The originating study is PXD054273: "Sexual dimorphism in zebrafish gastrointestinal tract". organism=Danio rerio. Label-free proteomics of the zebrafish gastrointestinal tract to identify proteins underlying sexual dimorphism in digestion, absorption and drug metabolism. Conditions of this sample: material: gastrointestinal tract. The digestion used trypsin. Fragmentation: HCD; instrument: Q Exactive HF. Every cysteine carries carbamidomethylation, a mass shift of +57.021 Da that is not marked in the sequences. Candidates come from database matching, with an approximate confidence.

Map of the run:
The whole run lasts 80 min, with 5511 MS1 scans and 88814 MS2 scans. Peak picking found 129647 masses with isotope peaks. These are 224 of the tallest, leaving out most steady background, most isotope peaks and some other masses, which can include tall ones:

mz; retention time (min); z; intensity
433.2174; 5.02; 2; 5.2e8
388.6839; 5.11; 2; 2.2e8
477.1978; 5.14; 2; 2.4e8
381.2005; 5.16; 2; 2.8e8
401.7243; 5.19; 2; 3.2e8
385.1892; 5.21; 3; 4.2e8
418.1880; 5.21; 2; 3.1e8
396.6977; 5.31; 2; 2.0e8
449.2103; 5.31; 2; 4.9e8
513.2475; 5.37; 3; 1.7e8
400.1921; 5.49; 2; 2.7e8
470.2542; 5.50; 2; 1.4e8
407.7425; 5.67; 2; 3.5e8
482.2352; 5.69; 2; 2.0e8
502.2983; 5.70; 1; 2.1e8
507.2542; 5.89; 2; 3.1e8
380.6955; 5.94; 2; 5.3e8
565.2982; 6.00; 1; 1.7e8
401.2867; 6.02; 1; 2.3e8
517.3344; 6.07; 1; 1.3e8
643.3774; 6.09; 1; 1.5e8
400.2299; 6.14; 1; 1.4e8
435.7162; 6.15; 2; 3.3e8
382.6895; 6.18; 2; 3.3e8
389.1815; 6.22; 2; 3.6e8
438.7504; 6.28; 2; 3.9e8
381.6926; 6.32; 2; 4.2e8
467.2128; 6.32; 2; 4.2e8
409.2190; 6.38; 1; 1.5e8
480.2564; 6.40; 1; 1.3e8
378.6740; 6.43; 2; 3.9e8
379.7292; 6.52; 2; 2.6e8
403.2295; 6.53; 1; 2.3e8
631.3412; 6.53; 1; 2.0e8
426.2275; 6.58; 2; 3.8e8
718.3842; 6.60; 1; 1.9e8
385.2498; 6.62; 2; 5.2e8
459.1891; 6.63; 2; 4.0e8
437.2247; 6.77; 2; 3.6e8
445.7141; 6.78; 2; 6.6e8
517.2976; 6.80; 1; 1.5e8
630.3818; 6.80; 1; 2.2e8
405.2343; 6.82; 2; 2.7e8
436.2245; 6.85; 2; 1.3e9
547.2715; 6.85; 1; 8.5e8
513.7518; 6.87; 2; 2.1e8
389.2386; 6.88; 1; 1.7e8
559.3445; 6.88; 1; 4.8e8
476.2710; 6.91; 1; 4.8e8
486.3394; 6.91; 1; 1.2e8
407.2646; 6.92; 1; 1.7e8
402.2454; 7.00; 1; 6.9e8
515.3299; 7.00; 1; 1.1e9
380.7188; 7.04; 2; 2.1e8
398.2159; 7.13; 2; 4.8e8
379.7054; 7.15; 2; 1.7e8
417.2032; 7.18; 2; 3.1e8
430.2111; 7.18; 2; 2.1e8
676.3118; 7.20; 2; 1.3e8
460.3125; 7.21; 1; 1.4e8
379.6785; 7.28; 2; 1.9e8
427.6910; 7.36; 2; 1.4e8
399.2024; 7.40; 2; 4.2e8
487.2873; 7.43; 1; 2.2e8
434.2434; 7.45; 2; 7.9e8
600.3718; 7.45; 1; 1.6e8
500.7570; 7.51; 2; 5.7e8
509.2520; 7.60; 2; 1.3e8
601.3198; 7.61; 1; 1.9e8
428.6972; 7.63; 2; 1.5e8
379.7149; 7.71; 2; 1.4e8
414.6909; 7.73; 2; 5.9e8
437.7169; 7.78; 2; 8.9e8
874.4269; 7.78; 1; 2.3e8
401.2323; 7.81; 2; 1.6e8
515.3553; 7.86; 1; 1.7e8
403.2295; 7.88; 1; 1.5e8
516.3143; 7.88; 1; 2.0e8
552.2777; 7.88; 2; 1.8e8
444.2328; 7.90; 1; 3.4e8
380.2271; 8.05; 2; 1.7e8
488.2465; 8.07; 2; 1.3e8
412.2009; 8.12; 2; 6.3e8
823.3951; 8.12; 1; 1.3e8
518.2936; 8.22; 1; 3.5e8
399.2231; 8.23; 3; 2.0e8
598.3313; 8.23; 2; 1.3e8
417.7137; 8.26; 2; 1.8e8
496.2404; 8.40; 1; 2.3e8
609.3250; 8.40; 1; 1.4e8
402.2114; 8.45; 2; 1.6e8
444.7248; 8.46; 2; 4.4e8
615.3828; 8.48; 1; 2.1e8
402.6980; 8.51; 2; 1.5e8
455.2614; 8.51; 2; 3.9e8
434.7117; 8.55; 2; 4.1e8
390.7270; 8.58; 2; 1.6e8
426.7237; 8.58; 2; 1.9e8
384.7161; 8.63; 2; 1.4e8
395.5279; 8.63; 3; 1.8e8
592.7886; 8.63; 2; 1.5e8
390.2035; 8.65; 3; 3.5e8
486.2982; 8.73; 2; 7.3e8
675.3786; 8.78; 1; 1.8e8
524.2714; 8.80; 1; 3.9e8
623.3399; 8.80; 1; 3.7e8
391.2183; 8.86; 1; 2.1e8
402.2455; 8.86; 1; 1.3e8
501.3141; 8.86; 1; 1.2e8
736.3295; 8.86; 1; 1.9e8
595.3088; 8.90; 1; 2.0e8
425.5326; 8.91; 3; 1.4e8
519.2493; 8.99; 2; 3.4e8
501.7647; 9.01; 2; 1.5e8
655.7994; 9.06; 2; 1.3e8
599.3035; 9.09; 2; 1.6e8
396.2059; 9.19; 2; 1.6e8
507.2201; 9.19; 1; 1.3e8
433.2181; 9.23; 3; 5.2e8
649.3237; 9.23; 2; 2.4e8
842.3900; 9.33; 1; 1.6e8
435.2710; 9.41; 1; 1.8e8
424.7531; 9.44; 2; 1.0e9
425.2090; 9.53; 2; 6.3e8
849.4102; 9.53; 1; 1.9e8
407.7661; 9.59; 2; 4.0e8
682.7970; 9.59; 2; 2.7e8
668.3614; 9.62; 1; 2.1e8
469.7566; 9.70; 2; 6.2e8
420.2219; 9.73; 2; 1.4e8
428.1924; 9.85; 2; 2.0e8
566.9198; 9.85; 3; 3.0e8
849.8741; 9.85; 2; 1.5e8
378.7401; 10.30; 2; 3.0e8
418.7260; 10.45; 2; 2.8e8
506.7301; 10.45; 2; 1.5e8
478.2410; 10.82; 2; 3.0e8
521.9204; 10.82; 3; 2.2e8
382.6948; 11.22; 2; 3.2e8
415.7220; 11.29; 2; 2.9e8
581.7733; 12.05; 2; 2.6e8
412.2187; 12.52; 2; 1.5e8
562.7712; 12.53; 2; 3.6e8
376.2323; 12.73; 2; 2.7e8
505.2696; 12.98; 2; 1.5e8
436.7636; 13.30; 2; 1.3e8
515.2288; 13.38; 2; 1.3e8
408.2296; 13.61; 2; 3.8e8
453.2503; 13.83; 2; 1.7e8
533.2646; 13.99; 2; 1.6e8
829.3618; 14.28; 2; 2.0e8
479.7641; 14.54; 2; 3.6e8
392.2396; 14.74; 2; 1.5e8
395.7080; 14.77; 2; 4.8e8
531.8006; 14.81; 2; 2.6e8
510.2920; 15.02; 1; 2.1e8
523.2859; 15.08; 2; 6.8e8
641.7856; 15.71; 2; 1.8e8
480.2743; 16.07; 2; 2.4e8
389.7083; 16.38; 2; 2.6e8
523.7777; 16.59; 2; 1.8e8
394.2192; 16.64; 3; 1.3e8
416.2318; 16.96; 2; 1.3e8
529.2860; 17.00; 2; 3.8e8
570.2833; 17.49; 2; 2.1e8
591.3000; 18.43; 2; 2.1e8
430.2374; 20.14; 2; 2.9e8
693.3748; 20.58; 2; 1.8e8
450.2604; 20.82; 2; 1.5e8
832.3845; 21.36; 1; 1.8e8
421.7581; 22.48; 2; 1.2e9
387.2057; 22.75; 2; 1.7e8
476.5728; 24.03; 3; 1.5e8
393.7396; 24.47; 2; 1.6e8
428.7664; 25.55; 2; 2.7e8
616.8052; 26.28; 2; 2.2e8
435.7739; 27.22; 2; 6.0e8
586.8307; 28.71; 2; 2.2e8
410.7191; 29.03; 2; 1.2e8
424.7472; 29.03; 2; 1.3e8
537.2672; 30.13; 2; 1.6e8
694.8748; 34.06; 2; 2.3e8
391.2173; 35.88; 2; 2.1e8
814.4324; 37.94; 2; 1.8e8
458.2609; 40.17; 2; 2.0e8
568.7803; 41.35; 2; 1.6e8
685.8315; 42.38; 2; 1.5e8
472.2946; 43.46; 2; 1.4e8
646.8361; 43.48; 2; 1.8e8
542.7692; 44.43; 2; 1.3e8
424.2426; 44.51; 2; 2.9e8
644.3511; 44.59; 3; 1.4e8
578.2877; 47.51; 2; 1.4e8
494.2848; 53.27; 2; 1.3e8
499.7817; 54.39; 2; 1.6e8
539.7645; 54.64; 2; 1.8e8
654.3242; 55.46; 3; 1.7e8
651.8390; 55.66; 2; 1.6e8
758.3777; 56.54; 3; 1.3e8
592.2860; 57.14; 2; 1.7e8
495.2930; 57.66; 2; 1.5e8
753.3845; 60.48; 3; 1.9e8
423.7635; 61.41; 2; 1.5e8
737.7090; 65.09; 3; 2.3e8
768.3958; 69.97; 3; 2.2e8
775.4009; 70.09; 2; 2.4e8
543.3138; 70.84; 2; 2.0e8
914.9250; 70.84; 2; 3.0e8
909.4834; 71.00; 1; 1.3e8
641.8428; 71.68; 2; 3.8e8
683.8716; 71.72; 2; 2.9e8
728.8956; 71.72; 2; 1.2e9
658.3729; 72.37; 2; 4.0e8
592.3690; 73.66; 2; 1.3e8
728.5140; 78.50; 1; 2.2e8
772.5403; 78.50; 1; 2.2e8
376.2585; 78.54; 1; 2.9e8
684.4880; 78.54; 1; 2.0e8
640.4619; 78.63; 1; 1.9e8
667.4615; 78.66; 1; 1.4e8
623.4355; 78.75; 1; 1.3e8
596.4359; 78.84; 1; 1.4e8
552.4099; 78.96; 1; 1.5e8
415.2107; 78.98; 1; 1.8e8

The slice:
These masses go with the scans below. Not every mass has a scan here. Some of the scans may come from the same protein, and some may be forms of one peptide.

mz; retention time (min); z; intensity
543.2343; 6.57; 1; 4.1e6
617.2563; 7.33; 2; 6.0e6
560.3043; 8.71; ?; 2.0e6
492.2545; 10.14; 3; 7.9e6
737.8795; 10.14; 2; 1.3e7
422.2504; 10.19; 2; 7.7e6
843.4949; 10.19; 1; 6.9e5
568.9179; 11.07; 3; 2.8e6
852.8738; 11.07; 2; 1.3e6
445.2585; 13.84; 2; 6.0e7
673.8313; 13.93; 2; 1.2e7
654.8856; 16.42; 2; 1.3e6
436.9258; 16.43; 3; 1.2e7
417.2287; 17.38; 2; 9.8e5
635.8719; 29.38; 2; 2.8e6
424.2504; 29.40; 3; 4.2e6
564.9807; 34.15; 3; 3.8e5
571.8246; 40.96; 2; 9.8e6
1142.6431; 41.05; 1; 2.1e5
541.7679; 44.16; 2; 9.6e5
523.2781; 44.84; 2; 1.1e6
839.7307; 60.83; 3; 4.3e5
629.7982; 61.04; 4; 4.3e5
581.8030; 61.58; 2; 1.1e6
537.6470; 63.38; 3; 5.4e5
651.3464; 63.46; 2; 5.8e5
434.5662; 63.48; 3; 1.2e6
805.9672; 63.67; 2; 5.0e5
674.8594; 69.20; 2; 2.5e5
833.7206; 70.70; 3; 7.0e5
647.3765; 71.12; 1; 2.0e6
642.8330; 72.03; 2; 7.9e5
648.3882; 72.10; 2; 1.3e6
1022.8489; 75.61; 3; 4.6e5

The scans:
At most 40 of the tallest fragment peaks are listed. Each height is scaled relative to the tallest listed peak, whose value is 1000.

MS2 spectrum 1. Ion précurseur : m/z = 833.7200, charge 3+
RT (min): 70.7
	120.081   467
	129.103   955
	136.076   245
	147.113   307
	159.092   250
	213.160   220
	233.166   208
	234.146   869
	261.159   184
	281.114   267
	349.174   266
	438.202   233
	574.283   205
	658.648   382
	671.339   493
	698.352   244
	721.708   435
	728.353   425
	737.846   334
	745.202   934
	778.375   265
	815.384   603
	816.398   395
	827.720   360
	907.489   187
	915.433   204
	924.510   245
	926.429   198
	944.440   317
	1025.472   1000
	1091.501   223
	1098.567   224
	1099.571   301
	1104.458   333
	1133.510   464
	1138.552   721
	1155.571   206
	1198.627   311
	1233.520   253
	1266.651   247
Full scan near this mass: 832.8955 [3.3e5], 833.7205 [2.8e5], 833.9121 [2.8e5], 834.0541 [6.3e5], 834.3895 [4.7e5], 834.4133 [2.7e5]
Candidate peptides:
#1 (pyro)-QLWDLRDDLKECESGPPQDSK (0.99)
Protein: Myxovirus (Influenza virus) resistance G isoform X1 (mxg, A0A8M3APM4)
Ions assigned:
m/z 129.103: y1-H2O
m/z 147.113: y1
m/z 159.092: imm W
m/z 234.146: y2
m/z 349.174: y3
m/z 438.202: int. PPQD
m/z 574.283: y5
m/z 671.339: y6
m/z 698.352: b11++
m/z 728.353: y7
m/z 737.846: y13++
m/z 778.375: b12++
m/z 815.384: y8
m/z 827.720: p-H2O+++
m/z 926.429: y9-H2O
m/z 944.440: y9
m/z 1025.472: b8
m/z 1104.458: y10
m/z 1133.510: b19++
m/z 1138.552: b9
m/z 1233.520: y11
m/z 1266.651: b10

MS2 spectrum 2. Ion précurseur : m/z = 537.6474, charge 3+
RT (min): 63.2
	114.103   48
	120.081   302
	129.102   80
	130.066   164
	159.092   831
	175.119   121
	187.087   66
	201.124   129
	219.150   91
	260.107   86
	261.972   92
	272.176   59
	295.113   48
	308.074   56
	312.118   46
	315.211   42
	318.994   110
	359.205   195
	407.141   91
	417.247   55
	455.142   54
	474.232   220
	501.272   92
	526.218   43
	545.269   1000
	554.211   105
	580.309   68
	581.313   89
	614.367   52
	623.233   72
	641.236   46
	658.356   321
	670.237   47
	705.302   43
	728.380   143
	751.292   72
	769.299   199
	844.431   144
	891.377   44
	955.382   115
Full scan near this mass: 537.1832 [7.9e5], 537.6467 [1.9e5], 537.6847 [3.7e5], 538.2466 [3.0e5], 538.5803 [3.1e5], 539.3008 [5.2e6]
Candidate peptides:
#1 VFEVILQNHVATLK (0.60)
Protein: Myxovirus (Influenza virus) resistance G isoform X1 (mxg, A0A8M3APM4), if the peptide is right
Ions assigned:
m/z 120.081: imm F
m/z 129.102: y1-H2O
m/z 219.150: a2
m/z 581.313: b10-H2O++

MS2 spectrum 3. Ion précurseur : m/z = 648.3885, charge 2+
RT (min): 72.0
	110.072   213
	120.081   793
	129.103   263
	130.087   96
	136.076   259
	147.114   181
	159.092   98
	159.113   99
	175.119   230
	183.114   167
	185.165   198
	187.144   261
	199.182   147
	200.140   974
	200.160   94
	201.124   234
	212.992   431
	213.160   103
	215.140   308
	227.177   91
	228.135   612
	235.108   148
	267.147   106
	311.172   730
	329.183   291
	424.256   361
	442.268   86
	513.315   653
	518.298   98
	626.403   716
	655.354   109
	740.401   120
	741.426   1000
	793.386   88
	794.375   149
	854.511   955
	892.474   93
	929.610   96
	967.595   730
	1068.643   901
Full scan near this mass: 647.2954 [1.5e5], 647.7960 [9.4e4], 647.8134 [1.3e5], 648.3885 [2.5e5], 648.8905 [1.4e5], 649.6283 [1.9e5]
Candidate peptides:
#1 NLTLIDLPGIAR (0.99)
Protein: Myxovirus (Influenza virus) resistance G isoform X1 (mxg, A0A8M3APM4)
Ions assigned:
m/z 175.119: y1
m/z 187.144: int. LT-CO
m/z 199.182: int. LI-CO
m/z 200.140: a2
m/z 215.140: int. LT
m/z 227.177: int. LI
m/z 228.135: b2
m/z 311.172: b3-H2O
m/z 329.183: b3
m/z 424.256: b4-H2O
m/z 442.268: b4
m/z 513.315: y5
m/z 626.403: y6
m/z 741.426: y7
m/z 854.511: y8
m/z 967.595: y9
m/z 1068.643: y10

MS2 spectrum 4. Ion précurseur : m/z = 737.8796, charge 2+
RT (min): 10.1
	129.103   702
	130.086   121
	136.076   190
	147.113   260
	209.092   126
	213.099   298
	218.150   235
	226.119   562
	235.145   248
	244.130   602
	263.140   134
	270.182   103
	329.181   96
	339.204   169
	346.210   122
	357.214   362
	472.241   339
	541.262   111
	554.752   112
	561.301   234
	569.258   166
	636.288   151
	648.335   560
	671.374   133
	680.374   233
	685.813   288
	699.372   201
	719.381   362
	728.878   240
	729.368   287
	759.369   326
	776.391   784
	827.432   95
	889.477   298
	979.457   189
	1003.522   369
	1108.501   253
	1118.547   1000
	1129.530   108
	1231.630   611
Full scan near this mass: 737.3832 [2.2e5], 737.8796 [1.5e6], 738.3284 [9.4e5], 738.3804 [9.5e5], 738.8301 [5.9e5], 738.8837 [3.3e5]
Candidate peptides:
#1 DKIDNIQSSQQAK (0.99)
Protein: Myxovirus (Influenza virus) resistance G isoform X1 (mxg, A0A8M3APM4)
Ions assigned:
m/z 129.103: y1-H2O
m/z 130.086: y1-NH3
m/z 147.113: y1
m/z 218.150: y2
m/z 226.119: b2-H2O
m/z 244.130: b2
m/z 329.181: y3-NH3
m/z 339.204: b3-H2O
m/z 346.210: y3
m/z 357.214: b3
m/z 472.241: b4
m/z 561.301: y5
m/z 569.258: b5-NH3
m/z 648.335: y6
m/z 671.374: a6
m/z 680.374: y12++
m/z 699.372: b6
m/z 728.878: p-H2O++
m/z 729.368: p-NH3++
m/z 759.369: y7-NH3
m/z 776.391: y7
m/z 827.432: b7
m/z 889.477: y8
m/z 1003.522: y9
m/z 1118.547: y10
m/z 1231.630: y11

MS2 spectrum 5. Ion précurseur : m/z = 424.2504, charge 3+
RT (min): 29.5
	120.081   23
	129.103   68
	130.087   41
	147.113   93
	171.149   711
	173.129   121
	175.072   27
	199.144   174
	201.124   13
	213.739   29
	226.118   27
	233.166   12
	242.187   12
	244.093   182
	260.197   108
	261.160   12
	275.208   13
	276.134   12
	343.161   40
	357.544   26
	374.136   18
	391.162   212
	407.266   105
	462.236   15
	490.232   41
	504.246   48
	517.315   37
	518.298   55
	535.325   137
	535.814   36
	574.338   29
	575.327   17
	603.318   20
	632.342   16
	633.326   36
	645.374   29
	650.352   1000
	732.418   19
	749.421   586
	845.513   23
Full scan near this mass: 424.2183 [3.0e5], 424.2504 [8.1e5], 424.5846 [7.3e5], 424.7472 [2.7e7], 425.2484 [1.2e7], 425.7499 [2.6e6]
Candidate peptides:
#1 SLPQLSEQIKK (0.90)
Protein: Myxovirus (Influenza virus) resistance G isoform X1 (mxg, A0A8M3APM4)
Ions assigned:
m/z 129.103: y1-H2O
m/z 130.087: y1-NH3
m/z 147.113: y1
m/z 173.129: a2
m/z 201.124: b2
m/z 275.208: y2
m/z 357.544: y9+++
m/z 535.814: y9++
m/z 845.513: y7
Further peaks fit a co-eluting peptide: VVDQFLK/2 at m/z 424.75, with b2 199.144, y2 260.197, y3 407.266, y4 535.325, y5 650.352, y6 749.421

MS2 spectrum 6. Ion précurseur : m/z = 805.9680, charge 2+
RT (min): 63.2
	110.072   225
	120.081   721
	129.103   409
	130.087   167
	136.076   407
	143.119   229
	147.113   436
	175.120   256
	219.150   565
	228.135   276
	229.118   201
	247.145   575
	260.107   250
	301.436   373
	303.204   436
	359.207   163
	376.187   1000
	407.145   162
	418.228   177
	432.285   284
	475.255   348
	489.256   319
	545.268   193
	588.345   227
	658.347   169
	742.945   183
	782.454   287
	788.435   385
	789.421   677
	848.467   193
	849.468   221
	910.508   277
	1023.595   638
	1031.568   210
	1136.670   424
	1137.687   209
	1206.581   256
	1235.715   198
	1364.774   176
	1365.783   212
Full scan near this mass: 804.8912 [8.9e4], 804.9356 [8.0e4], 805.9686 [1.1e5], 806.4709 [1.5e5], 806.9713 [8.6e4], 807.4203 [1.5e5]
Candidate peptides:
#1 VFEVILQNHVATLK (0.99)
Protein: Myxovirus (Influenza virus) resistance G isoform X1 (mxg, A0A8M3APM4)
Ions assigned:
m/z 110.072: imm H
m/z 120.081: imm F
m/z 129.103: y1-H2O
m/z 130.087: y1-NH3
m/z 147.113: y1
m/z 219.150: a2
m/z 229.118: int. EV
m/z 247.145: b2
m/z 376.187: b3
m/z 432.285: y4
m/z 475.255: b4
m/z 588.345: b5
m/z 782.454: y7
m/z 910.508: y8
m/z 1023.595: y9
m/z 1136.670: y10
m/z 1364.774: y12
m/z 1365.783: y12 iso1

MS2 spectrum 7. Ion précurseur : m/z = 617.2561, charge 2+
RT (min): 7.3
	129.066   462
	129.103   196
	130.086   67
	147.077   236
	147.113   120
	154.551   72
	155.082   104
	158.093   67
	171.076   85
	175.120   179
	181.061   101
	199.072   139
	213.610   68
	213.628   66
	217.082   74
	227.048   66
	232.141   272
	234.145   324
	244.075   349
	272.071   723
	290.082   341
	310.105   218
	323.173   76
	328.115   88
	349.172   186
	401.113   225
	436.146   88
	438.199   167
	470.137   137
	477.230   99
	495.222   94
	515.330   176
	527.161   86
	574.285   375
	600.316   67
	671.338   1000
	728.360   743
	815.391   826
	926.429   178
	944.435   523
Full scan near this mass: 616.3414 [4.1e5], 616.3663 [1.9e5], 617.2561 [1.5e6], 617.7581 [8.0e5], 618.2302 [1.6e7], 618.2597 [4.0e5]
Relative to scan 1, the neutral mass is about 1265.64 Da lighter. The peaks in common include that scan's y1, y2, y3, y5, y6, y7, y8 and y9.
Candidate peptides:
#1 ECESGPPQDSK (0.99)
Protein: Myxovirus (Influenza virus) resistance G isoform X1 (mxg, A0A8M3APM4)
Ions assigned:
m/z 129.103: y1-H2O
m/z 130.086: y1-NH3
m/z 147.113: y1
m/z 155.082: int. GP
m/z 199.072: int. ES-H2O
m/z 217.082: int. ES
m/z 234.145: y2
m/z 272.071: b2-H2O
m/z 290.082: b2
m/z 323.173: int. PPQ
m/z 349.172: y3
m/z 401.113: b3-H2O
m/z 438.199: int. PPQD
m/z 477.230: y4
m/z 574.285: y5
m/z 671.338: y6
m/z 728.360: y7
m/z 815.391: y8
m/z 926.429: y9-H2O
m/z 944.435: y9

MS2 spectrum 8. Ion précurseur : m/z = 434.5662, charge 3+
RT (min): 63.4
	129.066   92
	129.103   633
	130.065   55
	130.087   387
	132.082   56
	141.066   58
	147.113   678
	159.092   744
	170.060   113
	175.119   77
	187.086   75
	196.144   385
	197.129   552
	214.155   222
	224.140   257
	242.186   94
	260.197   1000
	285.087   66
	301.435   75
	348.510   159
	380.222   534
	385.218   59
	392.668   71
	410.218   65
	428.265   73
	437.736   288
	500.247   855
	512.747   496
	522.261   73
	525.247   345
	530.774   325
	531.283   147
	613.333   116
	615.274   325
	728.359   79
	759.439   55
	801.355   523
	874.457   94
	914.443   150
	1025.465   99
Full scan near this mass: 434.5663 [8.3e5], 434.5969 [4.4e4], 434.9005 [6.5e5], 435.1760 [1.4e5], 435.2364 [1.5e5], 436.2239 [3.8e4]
Candidate peptides:
#1 QLWDLRDDLK (0.99)
Protein: Myxovirus (Influenza virus) resistance G isoform X1 (mxg, A0A8M3APM4)
Ions assigned:
m/z 129.103: y1-H2O
m/z 130.087: y1-NH3
m/z 147.113: y1
m/z 159.092: imm W
m/z 214.155: a2
m/z 224.140: b2-H2O
m/z 242.186: y2-H2O
m/z 260.197: y2
m/z 380.222: y6++
m/z 385.218: int. DLR
m/z 410.218: b3-H2O
m/z 437.736: y7++
m/z 500.247: int. DLRD
m/z 512.747: b8-H2O++
m/z 522.261: y8-NH3++
m/z 525.247: b4-H2O
m/z 530.774: y8++
m/z 759.439: y6
m/z 874.457: y7
m/z 1025.465: b8-NH3

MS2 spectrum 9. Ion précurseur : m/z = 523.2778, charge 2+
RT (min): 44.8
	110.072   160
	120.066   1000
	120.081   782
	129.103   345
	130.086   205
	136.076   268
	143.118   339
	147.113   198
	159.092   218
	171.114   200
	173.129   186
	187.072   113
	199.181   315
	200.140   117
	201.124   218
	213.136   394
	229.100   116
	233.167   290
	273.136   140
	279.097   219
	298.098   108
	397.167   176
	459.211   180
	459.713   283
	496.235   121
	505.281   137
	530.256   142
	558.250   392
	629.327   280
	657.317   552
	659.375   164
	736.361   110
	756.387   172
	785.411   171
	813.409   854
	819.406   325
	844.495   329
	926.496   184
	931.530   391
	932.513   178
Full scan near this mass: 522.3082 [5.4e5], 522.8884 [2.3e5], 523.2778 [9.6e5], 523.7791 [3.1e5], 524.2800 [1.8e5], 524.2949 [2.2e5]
Candidate peptides:
#1 FICHVVGIT (0.99)
Protein: Eukaryotic translation initiation factor 3 subunit K (eif3k, Q567V6)
Ions assigned:
m/z 110.072: imm H
m/z 120.066: y1
m/z 120.081: imm F
m/z 143.118: int. GI-CO
m/z 171.114: int. GI
m/z 233.167: a2
m/z 298.098: int. CH
m/z 397.167: int. CHV
m/z 496.235: int. CHVV
m/z 530.256: a4
m/z 558.250: b4
m/z 629.327: a5
m/z 657.317: b5
m/z 756.387: b6
m/z 785.411: y7
m/z 813.409: b7
m/z 926.496: b8

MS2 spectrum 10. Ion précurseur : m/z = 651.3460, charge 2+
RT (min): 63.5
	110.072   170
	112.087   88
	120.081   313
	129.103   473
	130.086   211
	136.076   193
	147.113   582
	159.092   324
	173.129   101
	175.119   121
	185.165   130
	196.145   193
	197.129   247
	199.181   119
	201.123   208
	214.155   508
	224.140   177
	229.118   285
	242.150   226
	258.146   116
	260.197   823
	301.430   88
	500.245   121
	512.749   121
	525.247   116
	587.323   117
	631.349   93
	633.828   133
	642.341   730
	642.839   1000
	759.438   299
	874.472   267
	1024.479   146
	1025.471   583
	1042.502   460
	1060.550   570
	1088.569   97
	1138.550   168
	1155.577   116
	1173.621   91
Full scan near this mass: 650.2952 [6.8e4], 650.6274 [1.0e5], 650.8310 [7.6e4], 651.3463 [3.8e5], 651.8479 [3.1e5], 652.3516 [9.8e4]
Same neutral mass as scan 8, at another charge and at about the same time. The peaks in common include that scan's y1, y2, y6 and y7.
Candidate peptides:
#1 QLWDLRDDLK (0.99)
Protein: Myxovirus (Influenza virus) resistance G isoform X1 (mxg, A0A8M3APM4)
Ions assigned:
m/z 112.087: imm R-NH3
m/z 129.103: y1-H2O
m/z 130.086: y1-NH3
m/z 147.113: y1
m/z 159.092: imm W
m/z 201.123: int. DL-CO
m/z 214.155: a2
m/z 224.140: b2-H2O
m/z 229.118: int. DL
m/z 242.150: b2
m/z 260.197: y2
m/z 500.245: int. DLRD
m/z 512.749: b8-H2O++
m/z 525.247: b4-H2O
m/z 587.323: y9++
m/z 642.341: p-H2O++
m/z 642.839: p-NH3++
m/z 759.438: y6
m/z 874.472: y7
m/z 1024.479: b8-H2O
m/z 1025.471: b8-NH3
m/z 1042.502: b8
m/z 1060.550: y8
m/z 1138.550: b9-NH3
m/z 1155.577: b9
m/z 1173.621: y9

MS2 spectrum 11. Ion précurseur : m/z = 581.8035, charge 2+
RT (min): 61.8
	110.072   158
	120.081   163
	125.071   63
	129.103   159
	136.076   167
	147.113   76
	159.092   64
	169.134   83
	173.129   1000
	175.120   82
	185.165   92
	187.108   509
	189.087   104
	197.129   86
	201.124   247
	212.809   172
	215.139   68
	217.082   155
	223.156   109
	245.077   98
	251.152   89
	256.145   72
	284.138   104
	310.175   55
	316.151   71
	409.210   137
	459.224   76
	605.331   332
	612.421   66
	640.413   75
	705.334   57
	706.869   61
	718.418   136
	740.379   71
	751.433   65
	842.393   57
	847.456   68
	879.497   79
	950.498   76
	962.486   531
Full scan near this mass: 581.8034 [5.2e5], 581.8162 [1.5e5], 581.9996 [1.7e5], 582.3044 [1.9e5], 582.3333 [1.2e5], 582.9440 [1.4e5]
Candidate peptides:
#1 SIDELPVFDK (0.99)
Protein: Myxovirus (Influenza virus) resistance G isoform X1 (mxg, A0A8M3APM4)
Ions assigned:
m/z 120.081: imm F
m/z 129.103: y1-H2O
m/z 147.113: y1
m/z 169.134: int. PV-CO
m/z 173.129: a2
m/z 197.129: int. PV
m/z 201.124: b2
m/z 217.082: int. DE-CO
m/z 245.077: int. DE
m/z 316.151: b3
m/z 409.210: y3
m/z 459.224: int. PVFD
m/z 605.331: y5
m/z 718.418: y6
m/z 847.456: y7
m/z 962.486: y8

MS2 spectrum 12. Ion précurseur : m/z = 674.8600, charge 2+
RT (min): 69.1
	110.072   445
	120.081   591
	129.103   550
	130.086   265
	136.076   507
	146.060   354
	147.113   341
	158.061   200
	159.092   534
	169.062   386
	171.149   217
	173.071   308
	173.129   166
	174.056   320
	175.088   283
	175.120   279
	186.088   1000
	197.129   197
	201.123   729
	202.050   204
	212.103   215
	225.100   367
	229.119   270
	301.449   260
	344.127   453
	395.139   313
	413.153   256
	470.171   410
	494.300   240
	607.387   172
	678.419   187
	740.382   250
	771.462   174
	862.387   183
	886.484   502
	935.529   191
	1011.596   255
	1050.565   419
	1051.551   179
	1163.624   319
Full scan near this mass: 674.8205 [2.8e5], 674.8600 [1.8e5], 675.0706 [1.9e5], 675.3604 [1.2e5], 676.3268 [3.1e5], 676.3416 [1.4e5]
Candidate peptides:
#1 GQLDEQAISLFK (0.99)
Protein: Signal transducer and activator of transcription (stat1b, B0S789)
Ions assigned:
m/z 120.081: imm F
m/z 129.103: y1-H2O
m/z 130.086: y1-NH3
m/z 147.113: y1
m/z 169.062: b2-NH3
m/z 186.088: b2
m/z 494.300: y4
m/z 607.387: y5
m/z 678.419: y6
m/z 935.529: y8
m/z 1050.565: y9
m/z 1163.624: y10

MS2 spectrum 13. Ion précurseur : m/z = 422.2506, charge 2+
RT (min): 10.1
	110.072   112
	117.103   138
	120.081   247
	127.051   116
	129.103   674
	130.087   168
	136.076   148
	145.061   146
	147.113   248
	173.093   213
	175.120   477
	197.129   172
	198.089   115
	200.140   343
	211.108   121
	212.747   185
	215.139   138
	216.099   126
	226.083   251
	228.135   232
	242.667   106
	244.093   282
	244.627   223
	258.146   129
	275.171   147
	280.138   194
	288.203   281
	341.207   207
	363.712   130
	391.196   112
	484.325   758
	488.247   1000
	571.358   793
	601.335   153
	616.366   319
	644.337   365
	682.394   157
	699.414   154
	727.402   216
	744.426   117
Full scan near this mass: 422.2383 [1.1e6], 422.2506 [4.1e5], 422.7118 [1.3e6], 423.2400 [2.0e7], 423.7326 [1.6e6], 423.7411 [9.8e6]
Candidate peptides:
#1 VQELVQK (0.95)
Protein: Signal transducer and activator of transcription (stat1b, B0S789)
Ions assigned:
m/z 129.103: y1-H2O
m/z 130.087: y1-NH3
m/z 147.113: y1
m/z 200.140: a2
m/z 211.108: b2-NH3
m/z 228.135: b2
m/z 258.146: y2-NH3
m/z 275.171: y2
m/z 363.712: y6-H2O++
m/z 616.366: y5
m/z 727.402: y6-NH3
m/z 744.426: y6

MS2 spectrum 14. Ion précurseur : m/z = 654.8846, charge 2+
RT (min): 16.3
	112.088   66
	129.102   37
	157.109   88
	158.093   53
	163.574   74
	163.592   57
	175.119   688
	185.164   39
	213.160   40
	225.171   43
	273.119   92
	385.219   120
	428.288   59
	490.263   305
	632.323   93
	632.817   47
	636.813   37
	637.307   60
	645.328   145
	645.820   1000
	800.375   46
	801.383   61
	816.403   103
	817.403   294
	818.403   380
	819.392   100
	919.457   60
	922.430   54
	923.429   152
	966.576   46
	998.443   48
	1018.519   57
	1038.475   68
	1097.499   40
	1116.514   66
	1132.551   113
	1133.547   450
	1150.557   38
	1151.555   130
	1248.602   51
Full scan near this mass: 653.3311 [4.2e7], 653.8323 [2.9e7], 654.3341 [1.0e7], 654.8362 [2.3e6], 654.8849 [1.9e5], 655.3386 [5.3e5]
Candidate peptides:
#1 LTQNLVDHIKK (0.60)
Protein: Myxovirus (Influenza virus) resistance G isoform X1 (mxg, A0A8M3APM4), if the peptide is right
Ions assigned:
m/z 129.102: y1-H2O
m/z 966.576: y8

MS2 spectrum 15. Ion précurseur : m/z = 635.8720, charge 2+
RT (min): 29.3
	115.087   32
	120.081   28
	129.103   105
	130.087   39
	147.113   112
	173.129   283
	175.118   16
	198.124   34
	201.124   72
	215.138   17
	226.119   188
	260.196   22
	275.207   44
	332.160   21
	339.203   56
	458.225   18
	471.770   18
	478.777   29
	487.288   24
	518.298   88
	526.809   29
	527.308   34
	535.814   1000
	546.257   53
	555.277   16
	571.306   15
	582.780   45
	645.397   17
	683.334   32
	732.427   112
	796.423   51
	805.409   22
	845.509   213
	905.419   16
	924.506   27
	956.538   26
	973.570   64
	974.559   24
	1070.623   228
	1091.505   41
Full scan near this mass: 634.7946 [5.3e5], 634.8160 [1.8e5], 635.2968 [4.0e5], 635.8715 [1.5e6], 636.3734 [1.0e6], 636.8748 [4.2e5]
The same neutral mass as scan 5, in a different charge state and at about the same time. Recurring here: scan 5's b2, y1, y2, y7 and y9++.
Candidate peptides:
#1 SLPQLSEQIKK (0.99)
Protein: Myxovirus (Influenza virus) resistance G isoform X1 (mxg, A0A8M3APM4)
Ions assigned:
m/z 129.103: y1-H2O
m/z 130.087: y1-NH3
m/z 147.113: y1
m/z 173.129: a2
m/z 198.124: int. PQ-CO
m/z 201.124: b2
m/z 226.119: int. PQ
m/z 275.207: y2
m/z 339.203: int. LPQ
m/z 458.225: int. QLSE
m/z 478.777: y8-NH3++
m/z 487.288: y8++
m/z 526.809: y9-H2O++
m/z 527.308: y9-H2O++ iso1
m/z 535.814: y9++
m/z 555.277: int. PQLSE
m/z 645.397: y5
m/z 683.334: int. PQLSEQ
m/z 732.427: y6
m/z 845.509: y7
m/z 956.538: y8-NH3
m/z 973.570: y8
m/z 1070.623: y9

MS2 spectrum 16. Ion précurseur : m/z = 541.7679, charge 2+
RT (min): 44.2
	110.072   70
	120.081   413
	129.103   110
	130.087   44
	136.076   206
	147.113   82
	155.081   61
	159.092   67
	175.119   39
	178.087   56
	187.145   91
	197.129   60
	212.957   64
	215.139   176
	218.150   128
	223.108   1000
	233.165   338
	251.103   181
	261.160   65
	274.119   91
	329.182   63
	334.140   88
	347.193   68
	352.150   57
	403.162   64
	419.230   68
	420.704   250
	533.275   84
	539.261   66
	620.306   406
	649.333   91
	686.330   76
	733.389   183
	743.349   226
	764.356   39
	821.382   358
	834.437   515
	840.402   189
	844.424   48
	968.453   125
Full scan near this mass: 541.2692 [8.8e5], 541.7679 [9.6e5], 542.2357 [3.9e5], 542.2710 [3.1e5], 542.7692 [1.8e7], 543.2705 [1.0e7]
Candidate peptides:
#1 ELPGFSNYR (0.99)
Protein: Myxovirus (Influenza virus) resistance G isoform X1 (mxg, A0A8M3APM4)
Ions assigned:
m/z 120.081: imm F
m/z 136.076: imm Y
m/z 175.119: y1
m/z 215.139: a2
m/z 420.704: y7++
m/z 539.261: y4
m/z 686.330: y5
m/z 743.349: y6
m/z 840.402: y7

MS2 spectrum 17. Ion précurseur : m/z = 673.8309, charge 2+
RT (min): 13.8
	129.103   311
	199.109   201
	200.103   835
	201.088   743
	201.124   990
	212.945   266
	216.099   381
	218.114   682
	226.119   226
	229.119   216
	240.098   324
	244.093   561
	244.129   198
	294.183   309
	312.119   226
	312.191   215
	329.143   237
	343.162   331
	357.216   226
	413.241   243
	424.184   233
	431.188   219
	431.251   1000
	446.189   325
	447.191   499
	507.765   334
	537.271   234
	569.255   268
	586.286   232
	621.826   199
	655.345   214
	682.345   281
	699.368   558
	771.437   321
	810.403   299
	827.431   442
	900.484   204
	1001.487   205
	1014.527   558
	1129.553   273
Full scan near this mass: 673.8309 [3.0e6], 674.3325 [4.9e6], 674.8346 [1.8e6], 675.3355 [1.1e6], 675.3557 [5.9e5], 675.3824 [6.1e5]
Relative to scan 4, the neutral mass is about 128.10 Da lighter. Recurring here: that scan's b2, b3, b6 and b7. Shifted by that mass: scan 4's y3 to 218.114 (y2 here).
Candidate peptides:
#1 DKIDNIQSSQQA (0.99)
Protein: Myxovirus (Influenza virus) resistance G isoform X1 (mxg, A0A8M3APM4)
Ions assigned:
m/z 200.103: y2-H2O
m/z 201.088: y2-NH3
m/z 218.114: y2
m/z 226.119: b2-H2O
m/z 244.129: b2
m/z 329.143: y3-NH3
m/z 343.162: int. IDN
m/z 357.216: b3
m/z 431.188: int. QSSQ
m/z 569.255: b5-NH3
m/z 586.286: b5
m/z 682.345: b6-NH3
m/z 699.368: b6
m/z 810.403: b7-NH3
m/z 827.431: b7
m/z 1001.487: b9
m/z 1129.553: b10

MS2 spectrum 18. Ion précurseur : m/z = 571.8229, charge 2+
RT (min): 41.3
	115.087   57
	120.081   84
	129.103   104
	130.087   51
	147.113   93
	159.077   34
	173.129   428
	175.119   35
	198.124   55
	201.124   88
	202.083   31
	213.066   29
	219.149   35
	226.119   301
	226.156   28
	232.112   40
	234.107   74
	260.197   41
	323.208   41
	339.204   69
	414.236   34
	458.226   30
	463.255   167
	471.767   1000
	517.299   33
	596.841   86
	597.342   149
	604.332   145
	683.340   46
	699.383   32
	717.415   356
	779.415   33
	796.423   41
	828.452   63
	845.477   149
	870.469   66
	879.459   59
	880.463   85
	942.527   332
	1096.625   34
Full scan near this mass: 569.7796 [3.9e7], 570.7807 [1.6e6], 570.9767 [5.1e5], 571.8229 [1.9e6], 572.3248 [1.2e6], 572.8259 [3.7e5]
Compared with scan 5, the neutral mass is about 128.10 Da lighter. The peaks in common include that scan's b2 and y1. Shifted by that mass, divided by the ion's charge: that scan's y7 to 717.415 (y6 here), y9++ to 471.767 (y8++ here).
Candidate peptides:
#1 SLPQLSEQIK (0.99)
Protein: Myxovirus (Influenza virus) resistance G isoform X1 (mxg, A0A8M3APM4)
Ions assigned:
m/z 129.103: y1-H2O
m/z 130.087: y1-NH3
m/z 147.113: y1
m/z 173.129: a2
m/z 198.124: int. PQ-CO
m/z 201.124: b2
m/z 226.119: int. PQ
m/z 260.197: y2
m/z 339.204: int. LPQ
m/z 414.236: y7-H2O++
m/z 458.226: int. QLSE
m/z 463.255: y8-NH3++
m/z 471.767: y8++
m/z 517.299: y4
m/z 604.332: y5
m/z 683.340: int. PQLSEQ
m/z 717.415: y6
m/z 828.452: y7-NH3
m/z 845.477: y7
m/z 942.527: y8

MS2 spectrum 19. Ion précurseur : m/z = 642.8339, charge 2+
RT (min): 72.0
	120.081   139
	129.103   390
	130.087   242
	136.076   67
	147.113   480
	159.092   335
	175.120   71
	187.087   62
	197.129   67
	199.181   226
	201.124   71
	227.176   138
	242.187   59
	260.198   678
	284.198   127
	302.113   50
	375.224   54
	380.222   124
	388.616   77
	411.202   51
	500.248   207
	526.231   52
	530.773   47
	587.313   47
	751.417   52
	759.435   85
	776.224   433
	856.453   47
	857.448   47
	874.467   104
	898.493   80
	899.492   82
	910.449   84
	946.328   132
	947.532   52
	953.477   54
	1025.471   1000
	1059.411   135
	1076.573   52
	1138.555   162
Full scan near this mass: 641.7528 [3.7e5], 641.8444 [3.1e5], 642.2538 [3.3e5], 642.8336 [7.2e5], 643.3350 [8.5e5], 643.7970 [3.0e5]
Against scan 8, the neutral mass is about 17.02 Da lighter. Shared peaks include scan 8's y1, y2, y6, y6++, y7 and y8++.
Candidate peptides:
#1 (pyro)-QLWDLRDDLK (0.99)
Protein: Myxovirus (Influenza virus) resistance G isoform X1 (mxg, A0A8M3APM4)
Ions assigned:
m/z 129.103: y1-H2O
m/z 130.087: y1-NH3
m/z 147.113: y1
m/z 159.092: imm W
m/z 197.129: a2
m/z 242.187: y2-H2O
m/z 260.198: y2
m/z 302.113: int. WD
m/z 375.224: y3
m/z 380.222: y6++
m/z 411.202: b3
m/z 500.248: int. DLRD
m/z 526.231: b4
m/z 530.773: y8++
m/z 587.313: y9++
m/z 759.435: y6
m/z 856.453: y7-H2O
m/z 857.448: y7-NH3
m/z 874.467: y7
m/z 910.449: b7
m/z 1025.471: b8
m/z 1138.555: b9

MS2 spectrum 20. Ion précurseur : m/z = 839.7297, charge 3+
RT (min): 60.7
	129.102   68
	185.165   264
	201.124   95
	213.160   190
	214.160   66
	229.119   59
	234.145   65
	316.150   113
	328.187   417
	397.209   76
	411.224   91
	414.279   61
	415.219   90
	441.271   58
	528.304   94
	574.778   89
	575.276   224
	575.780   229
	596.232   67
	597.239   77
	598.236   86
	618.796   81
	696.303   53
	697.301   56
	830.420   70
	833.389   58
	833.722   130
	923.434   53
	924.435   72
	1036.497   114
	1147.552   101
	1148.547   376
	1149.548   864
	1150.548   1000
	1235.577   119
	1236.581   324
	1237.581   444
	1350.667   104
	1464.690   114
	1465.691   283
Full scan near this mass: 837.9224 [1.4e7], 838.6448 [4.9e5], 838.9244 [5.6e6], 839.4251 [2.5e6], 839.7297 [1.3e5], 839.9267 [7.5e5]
Candidate peptides:
#1 QLWDLRDDLKECESGPPQDSK at M+1 (0.40)
Protein: Myxovirus (Influenza virus) resistance G isoform X1 (mxg, A0A8M3APM4), if the peptide is right
Ions assigned:
m/z 129.102: y1-H2O
m/z 234.145: y2
m/z 833.389: p-H2O+++
m/z 833.722: p-NH3+++
m/z 923.434: b15++

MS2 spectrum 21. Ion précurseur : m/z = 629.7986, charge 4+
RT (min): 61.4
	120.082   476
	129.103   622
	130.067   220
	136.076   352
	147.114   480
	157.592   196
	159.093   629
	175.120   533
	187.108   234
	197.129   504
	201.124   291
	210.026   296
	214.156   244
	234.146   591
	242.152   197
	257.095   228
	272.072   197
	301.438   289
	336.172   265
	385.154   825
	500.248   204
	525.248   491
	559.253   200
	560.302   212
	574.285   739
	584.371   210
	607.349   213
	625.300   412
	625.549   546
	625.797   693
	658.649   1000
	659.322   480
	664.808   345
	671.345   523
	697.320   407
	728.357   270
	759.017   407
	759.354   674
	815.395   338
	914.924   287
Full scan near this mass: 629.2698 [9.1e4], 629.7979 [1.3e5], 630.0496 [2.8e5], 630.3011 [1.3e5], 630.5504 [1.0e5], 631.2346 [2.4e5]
Relative to scan 1, this peptide measures about 17.03 Da heavier. The peaks in common include that scan's y1, y2, y5, y6, y7 and y8.
Candidate peptides:
#1 QLWDLRDDLKECESGPPQDSK (0.90)
Protein: Myxovirus (Influenza virus) resistance G isoform X1 (mxg, A0A8M3APM4)
Ions assigned:
m/z 129.103: y1-H2O
m/z 147.114: y1
m/z 159.093: imm W
m/z 214.156: a2
m/z 234.146: y2
m/z 242.152: b2
m/z 336.172: y6++
m/z 500.248: int. DLRD
m/z 525.248: b4-H2O
m/z 574.285: y5
m/z 625.300: p-H2O++++
m/z 625.549: p-NH3++++
m/z 625.797: p-NH3++++ iso1
m/z 658.649: y17+++
m/z 671.345: y6
m/z 728.357: y7
m/z 759.017: y19+++
m/z 759.354: y19+++ iso1
m/z 815.395: y8
m/z 914.924: b15-NH3++

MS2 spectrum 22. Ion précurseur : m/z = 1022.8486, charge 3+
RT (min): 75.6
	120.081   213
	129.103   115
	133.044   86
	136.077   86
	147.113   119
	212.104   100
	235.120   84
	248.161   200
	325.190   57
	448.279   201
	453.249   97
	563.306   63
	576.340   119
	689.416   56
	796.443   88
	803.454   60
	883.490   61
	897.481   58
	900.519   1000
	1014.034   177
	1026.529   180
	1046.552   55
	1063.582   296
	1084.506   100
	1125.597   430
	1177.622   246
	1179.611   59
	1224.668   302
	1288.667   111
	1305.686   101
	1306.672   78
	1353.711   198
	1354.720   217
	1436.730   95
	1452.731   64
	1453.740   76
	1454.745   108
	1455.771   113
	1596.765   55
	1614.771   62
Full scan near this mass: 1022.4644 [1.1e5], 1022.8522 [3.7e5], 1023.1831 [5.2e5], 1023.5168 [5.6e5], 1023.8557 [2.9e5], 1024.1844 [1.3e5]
Candidate peptides:
#1 GIILDHFTEVVETCFQNYPNLQSITK (0.99)
Protein: Myxovirus (Influenza virus) resistance G isoform X1 (mxg, A0A8M3APM4)
Ions assigned:
m/z 120.081: imm F
m/z 129.103: y1-H2O
m/z 133.044: imm C(cam)
m/z 136.077: imm Y
m/z 147.113: y1
m/z 212.104: int. PN
m/z 248.161: y2
m/z 325.190: b6++
m/z 448.279: y4
m/z 453.249: int. PNLQ
m/z 563.306: b10++
m/z 576.340: y5
m/z 689.416: y6
m/z 796.443: b7
m/z 803.454: y7
m/z 883.490: y8-NH3
m/z 897.481: b8
m/z 900.519: y8
m/z 1026.529: b9
m/z 1046.552: y9-NH3
m/z 1063.582: y9
m/z 1125.597: b10
m/z 1177.622: y10
m/z 1224.668: b11
m/z 1288.667: y11-NH3
m/z 1305.686: y11
m/z 1353.711: b12
m/z 1354.720: b12 iso1
m/z 1436.730: b13-H2O
m/z 1454.745: b13
m/z 1596.765: b14-H2O
m/z 1614.771: b14

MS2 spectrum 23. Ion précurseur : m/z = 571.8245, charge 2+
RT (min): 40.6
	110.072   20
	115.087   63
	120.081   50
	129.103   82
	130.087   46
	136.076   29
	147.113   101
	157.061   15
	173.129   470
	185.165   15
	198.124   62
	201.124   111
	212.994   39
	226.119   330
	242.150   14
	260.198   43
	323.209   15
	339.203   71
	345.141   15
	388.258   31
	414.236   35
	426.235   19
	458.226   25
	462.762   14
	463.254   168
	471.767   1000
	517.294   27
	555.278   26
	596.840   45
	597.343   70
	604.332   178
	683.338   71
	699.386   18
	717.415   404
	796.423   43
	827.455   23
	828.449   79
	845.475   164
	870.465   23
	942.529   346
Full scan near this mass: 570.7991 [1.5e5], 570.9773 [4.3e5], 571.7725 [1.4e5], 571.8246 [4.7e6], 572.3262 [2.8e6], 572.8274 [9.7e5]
Same precursor as scan 18. Recurring here: scan 18's y1, y2, y4, y5, y6, y7, y8 and y8++.
Candidate peptides:
#1 SLPQLSEQIK (0.99)
Protein: Myxovirus (Influenza virus) resistance G isoform X1 (mxg, A0A8M3APM4)
Ions assigned:
m/z 129.103: y1-H2O
m/z 130.087: y1-NH3
m/z 147.113: y1
m/z 173.129: a2
m/z 198.124: int. PQ-CO
m/z 201.124: b2
m/z 226.119: int. PQ
m/z 242.150: int. QL
m/z 260.198: y2
m/z 339.203: int. LPQ
m/z 345.141: int. SEQ
m/z 388.258: y3
m/z 414.236: y7-H2O++
m/z 426.235: b4
m/z 458.226: int. QLSE
m/z 462.762: y8-H2O++
m/z 463.254: y8-NH3++
m/z 471.767: y8++
m/z 517.294: y4
m/z 555.278: int. PQLSE
m/z 604.332: y5
m/z 683.338: int. PQLSEQ
m/z 717.415: y6
m/z 828.449: y7-NH3
m/z 845.475: y7
m/z 942.529: y8

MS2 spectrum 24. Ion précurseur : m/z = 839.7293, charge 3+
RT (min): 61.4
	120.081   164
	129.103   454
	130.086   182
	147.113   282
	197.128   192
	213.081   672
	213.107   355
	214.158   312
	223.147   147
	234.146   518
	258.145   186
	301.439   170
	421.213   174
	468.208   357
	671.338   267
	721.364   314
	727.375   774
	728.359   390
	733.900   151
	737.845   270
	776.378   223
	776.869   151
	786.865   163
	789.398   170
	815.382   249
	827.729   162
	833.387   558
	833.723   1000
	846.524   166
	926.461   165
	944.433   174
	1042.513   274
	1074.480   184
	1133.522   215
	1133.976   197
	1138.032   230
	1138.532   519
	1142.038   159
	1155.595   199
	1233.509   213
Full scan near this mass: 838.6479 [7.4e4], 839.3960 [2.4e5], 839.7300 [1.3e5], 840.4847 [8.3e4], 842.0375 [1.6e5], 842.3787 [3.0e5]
Candidate peptides:
#1 QLWDLRDDLKECESGPPQDSK at M+1 (0.99)
Protein: Myxovirus (Influenza virus) resistance G isoform X1 (mxg, A0A8M3APM4)
Ions assigned:
m/z 129.103: y1-H2O
m/z 130.086: y1-NH3
m/z 147.113: y1
m/z 214.158: a2
m/z 234.146: y2
m/z 258.145: int. KE
m/z 671.338: y6
m/z 728.359: y7
m/z 737.845: y13++
m/z 786.865: b12++
m/z 815.382: y8
m/z 833.387: p-H2O+++
m/z 833.723: p-NH3+++
m/z 944.433: y9
m/z 1042.513: b8
m/z 1133.522: b19-NH3++
m/z 1138.032: y19++
m/z 1138.532: b9-NH3
m/z 1142.038: b19++
m/z 1155.595: b9
m/z 1233.509: y11

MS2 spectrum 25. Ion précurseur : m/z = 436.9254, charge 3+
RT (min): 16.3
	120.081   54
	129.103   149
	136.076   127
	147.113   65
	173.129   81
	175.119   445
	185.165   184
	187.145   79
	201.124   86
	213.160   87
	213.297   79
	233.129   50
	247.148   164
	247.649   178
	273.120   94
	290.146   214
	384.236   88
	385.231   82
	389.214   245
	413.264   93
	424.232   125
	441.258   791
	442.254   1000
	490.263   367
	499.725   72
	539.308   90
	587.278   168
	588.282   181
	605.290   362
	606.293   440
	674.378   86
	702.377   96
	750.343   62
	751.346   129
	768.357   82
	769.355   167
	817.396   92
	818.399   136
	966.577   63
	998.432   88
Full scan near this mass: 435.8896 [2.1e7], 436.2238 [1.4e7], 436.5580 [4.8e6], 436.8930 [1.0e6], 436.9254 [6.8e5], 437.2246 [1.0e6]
Candidate peptides:
#1 LTQNLVDHIKK (0.60)
Protein: Myxovirus (Influenza virus) resistance G isoform X1 (mxg, A0A8M3APM4), if the peptide is right
Ions assigned:
m/z 129.103: y1-H2O
m/z 147.113: y1
m/z 187.145: a2
m/z 539.308: y9-NH3++
m/z 966.577: y8
Further peaks fit a co-eluting peptide: RLNGPYDTVDR/3 at m/z 435.89, with y1 175.119, y2 290.146, b3 384.236, y3 389.214, b4 441.258, y4 490.263, y5 605.290, y6 768.357

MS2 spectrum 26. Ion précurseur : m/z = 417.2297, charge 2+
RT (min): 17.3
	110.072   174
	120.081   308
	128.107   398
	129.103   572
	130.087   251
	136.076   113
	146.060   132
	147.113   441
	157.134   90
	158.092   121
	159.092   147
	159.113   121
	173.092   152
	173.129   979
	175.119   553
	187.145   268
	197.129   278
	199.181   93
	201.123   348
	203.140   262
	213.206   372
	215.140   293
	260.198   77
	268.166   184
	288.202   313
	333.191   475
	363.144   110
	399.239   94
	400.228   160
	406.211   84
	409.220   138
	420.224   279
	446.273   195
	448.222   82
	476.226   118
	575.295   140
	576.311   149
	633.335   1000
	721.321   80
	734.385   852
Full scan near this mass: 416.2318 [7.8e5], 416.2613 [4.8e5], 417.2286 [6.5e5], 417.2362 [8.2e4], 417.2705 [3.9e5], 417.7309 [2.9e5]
Candidate peptides:
#1 VTGGVSWK (0.95)
Protein: Myxovirus (Influenza virus) resistance G isoform X1 (mxg, A0A8M3APM4)
Ions assigned:
m/z 129.103: y1-H2O
m/z 130.087: y1-NH3
m/z 147.113: y1
m/z 159.092: imm W
m/z 173.129: a2
m/z 201.123: b2
m/z 333.191: y2
m/z 420.224: y3
m/z 576.311: y5
m/z 633.335: y6
m/z 734.385: y7

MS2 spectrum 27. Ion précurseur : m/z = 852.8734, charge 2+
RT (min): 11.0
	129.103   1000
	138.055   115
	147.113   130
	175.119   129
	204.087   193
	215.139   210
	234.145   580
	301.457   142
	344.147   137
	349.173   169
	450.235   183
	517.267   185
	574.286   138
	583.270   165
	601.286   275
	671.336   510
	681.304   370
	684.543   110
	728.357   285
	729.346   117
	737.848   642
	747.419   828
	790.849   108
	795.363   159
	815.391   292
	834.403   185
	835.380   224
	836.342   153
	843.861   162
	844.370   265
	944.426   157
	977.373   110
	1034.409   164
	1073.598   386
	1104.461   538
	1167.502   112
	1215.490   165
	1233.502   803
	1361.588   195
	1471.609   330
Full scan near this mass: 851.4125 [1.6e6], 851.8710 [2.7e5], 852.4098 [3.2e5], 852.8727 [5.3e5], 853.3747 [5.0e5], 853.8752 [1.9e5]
Compared with scan 7, this peptide measures about 471.23 Da heavier. Shared peaks include that scan's y1, y2, y3, y5, y6, y7, y8 and y9.
Candidate peptides:
#1 DDLKECESGPPQDSK (0.99)
Protein: Myxovirus (Influenza virus) resistance G isoform X1 (mxg, A0A8M3APM4)
Ions assigned:
m/z 129.103: y1-H2O
m/z 147.113: y1
m/z 234.145: y2
m/z 344.147: b3
m/z 349.173: y3
m/z 574.286: y5
m/z 583.270: b5-H2O
m/z 601.286: b5
m/z 671.336: y6
m/z 681.304: y12++
m/z 728.357: y7
m/z 737.848: y13++
m/z 795.363: y14++
m/z 815.391: y8
m/z 843.861: p-H2O++
m/z 844.370: p-NH3++
m/z 944.426: y9
m/z 977.373: b8
m/z 1034.409: b9
m/z 1104.461: y10
m/z 1215.490: y11-H2O
m/z 1233.502: y11
m/z 1361.588: y12
m/z 1471.609: b13

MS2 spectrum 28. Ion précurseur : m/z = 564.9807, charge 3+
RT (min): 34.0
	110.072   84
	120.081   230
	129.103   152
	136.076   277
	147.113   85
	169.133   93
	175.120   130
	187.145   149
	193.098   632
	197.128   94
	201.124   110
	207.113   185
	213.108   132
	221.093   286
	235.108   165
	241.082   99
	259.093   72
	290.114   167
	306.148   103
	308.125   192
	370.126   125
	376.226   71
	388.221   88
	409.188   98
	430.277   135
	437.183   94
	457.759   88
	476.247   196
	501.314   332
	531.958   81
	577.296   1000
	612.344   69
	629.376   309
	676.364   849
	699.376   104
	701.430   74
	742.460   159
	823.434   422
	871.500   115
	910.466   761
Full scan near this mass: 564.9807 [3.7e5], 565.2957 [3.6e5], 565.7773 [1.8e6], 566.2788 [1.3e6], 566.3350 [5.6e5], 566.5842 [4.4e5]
Candidate peptides:
#1 VPVAGQPDDIANQIKK (0.90)
Protein: Myxovirus (Influenza virus) resistance G isoform X1 (mxg, A0A8M3APM4)
Ions assigned:
m/z 129.103: y1-H2O
m/z 147.113: y1
m/z 169.133: a2
m/z 197.128: b2
m/z 531.958: y15+++
m/z 699.376: y13++
m/z 701.430: y6
Further peaks fit a co-eluting peptide: GYSFVTTAER/2 at m/z 565.78, with y1 175.120, b2 221.093, b3 308.125, y4 476.247, y5 577.296, y6 676.364, y7 823.434, y8 910.466

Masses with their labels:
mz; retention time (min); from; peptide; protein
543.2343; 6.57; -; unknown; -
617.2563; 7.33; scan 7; ECESGPPQDSK; mxg
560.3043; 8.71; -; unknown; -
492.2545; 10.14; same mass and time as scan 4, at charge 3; DKIDNIQSSQQAK; mxg
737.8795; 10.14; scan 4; DKIDNIQSSQQAK; mxg
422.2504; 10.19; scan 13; VQELVQK; stat1b
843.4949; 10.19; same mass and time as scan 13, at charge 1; VQELVQK; stat1b
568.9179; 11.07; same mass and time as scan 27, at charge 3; DDLKECESGPPQDSK; mxg
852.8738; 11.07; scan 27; DDLKECESGPPQDSK; mxg
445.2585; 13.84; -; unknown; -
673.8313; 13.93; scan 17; DKIDNIQSSQQA; mxg
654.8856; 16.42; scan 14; LTQNLVDHIKK (uncertain); mxg, if the peptide is right
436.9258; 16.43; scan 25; LTQNLVDHIKK (uncertain); mxg, if the peptide is right
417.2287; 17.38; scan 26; VTGGVSWK; mxg
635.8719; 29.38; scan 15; SLPQLSEQIKK; mxg
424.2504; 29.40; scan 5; SLPQLSEQIKK; mxg
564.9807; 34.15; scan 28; VPVAGQPDDIANQIKK; mxg
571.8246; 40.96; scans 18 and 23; SLPQLSEQIK; mxg
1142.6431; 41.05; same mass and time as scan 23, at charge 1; SLPQLSEQIK; mxg
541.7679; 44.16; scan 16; ELPGFSNYR; mxg
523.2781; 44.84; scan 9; FICHVVGIT; eif3k
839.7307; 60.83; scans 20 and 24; QLWDLRDDLKECESGPPQDSK at M+1; mxg
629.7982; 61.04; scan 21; QLWDLRDDLKECESGPPQDSK; mxg
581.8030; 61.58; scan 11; SIDELPVFDK; mxg
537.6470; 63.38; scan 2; VFEVILQNHVATLK (uncertain); mxg, if the peptide is right
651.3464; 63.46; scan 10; QLWDLRDDLK; mxg
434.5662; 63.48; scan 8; QLWDLRDDLK; mxg
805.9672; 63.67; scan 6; VFEVILQNHVATLK; mxg
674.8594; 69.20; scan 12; GQLDEQAISLFK; stat1b
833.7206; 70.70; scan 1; (pyro)-QLWDLRDDLKECESGPPQDSK; mxg
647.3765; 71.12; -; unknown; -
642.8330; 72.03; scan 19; (pyro)-QLWDLRDDLK; mxg
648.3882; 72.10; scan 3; NLTLIDLPGIAR; mxg
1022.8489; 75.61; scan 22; GIILDHFTEVVETCFQNYPNLQSITK; mxg

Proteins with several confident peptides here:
- Scans 1, 3, 4, 5, 6, 7, 8, 10, 11, 15, 16, 17, 18, 19, 21, 22, 23, 24, 26, 27 and 28: 15 peptides of Myxovirus (Influenza virus) resistance G isoform X1 (mxg, A0A8M3APM4). These scans cover residues 111-118, 170-197, 335-366, 437-459, 471-509 and 545-554 of its 645 residues. Scans 2, 14, 20 and 25 may belong here too.
- Scans 12 and 13: 2 peptides of Signal transducer and activator of transcription (stat1b, B0S789). These scans cover residues 283-289 and 302-313 of its 725 residues.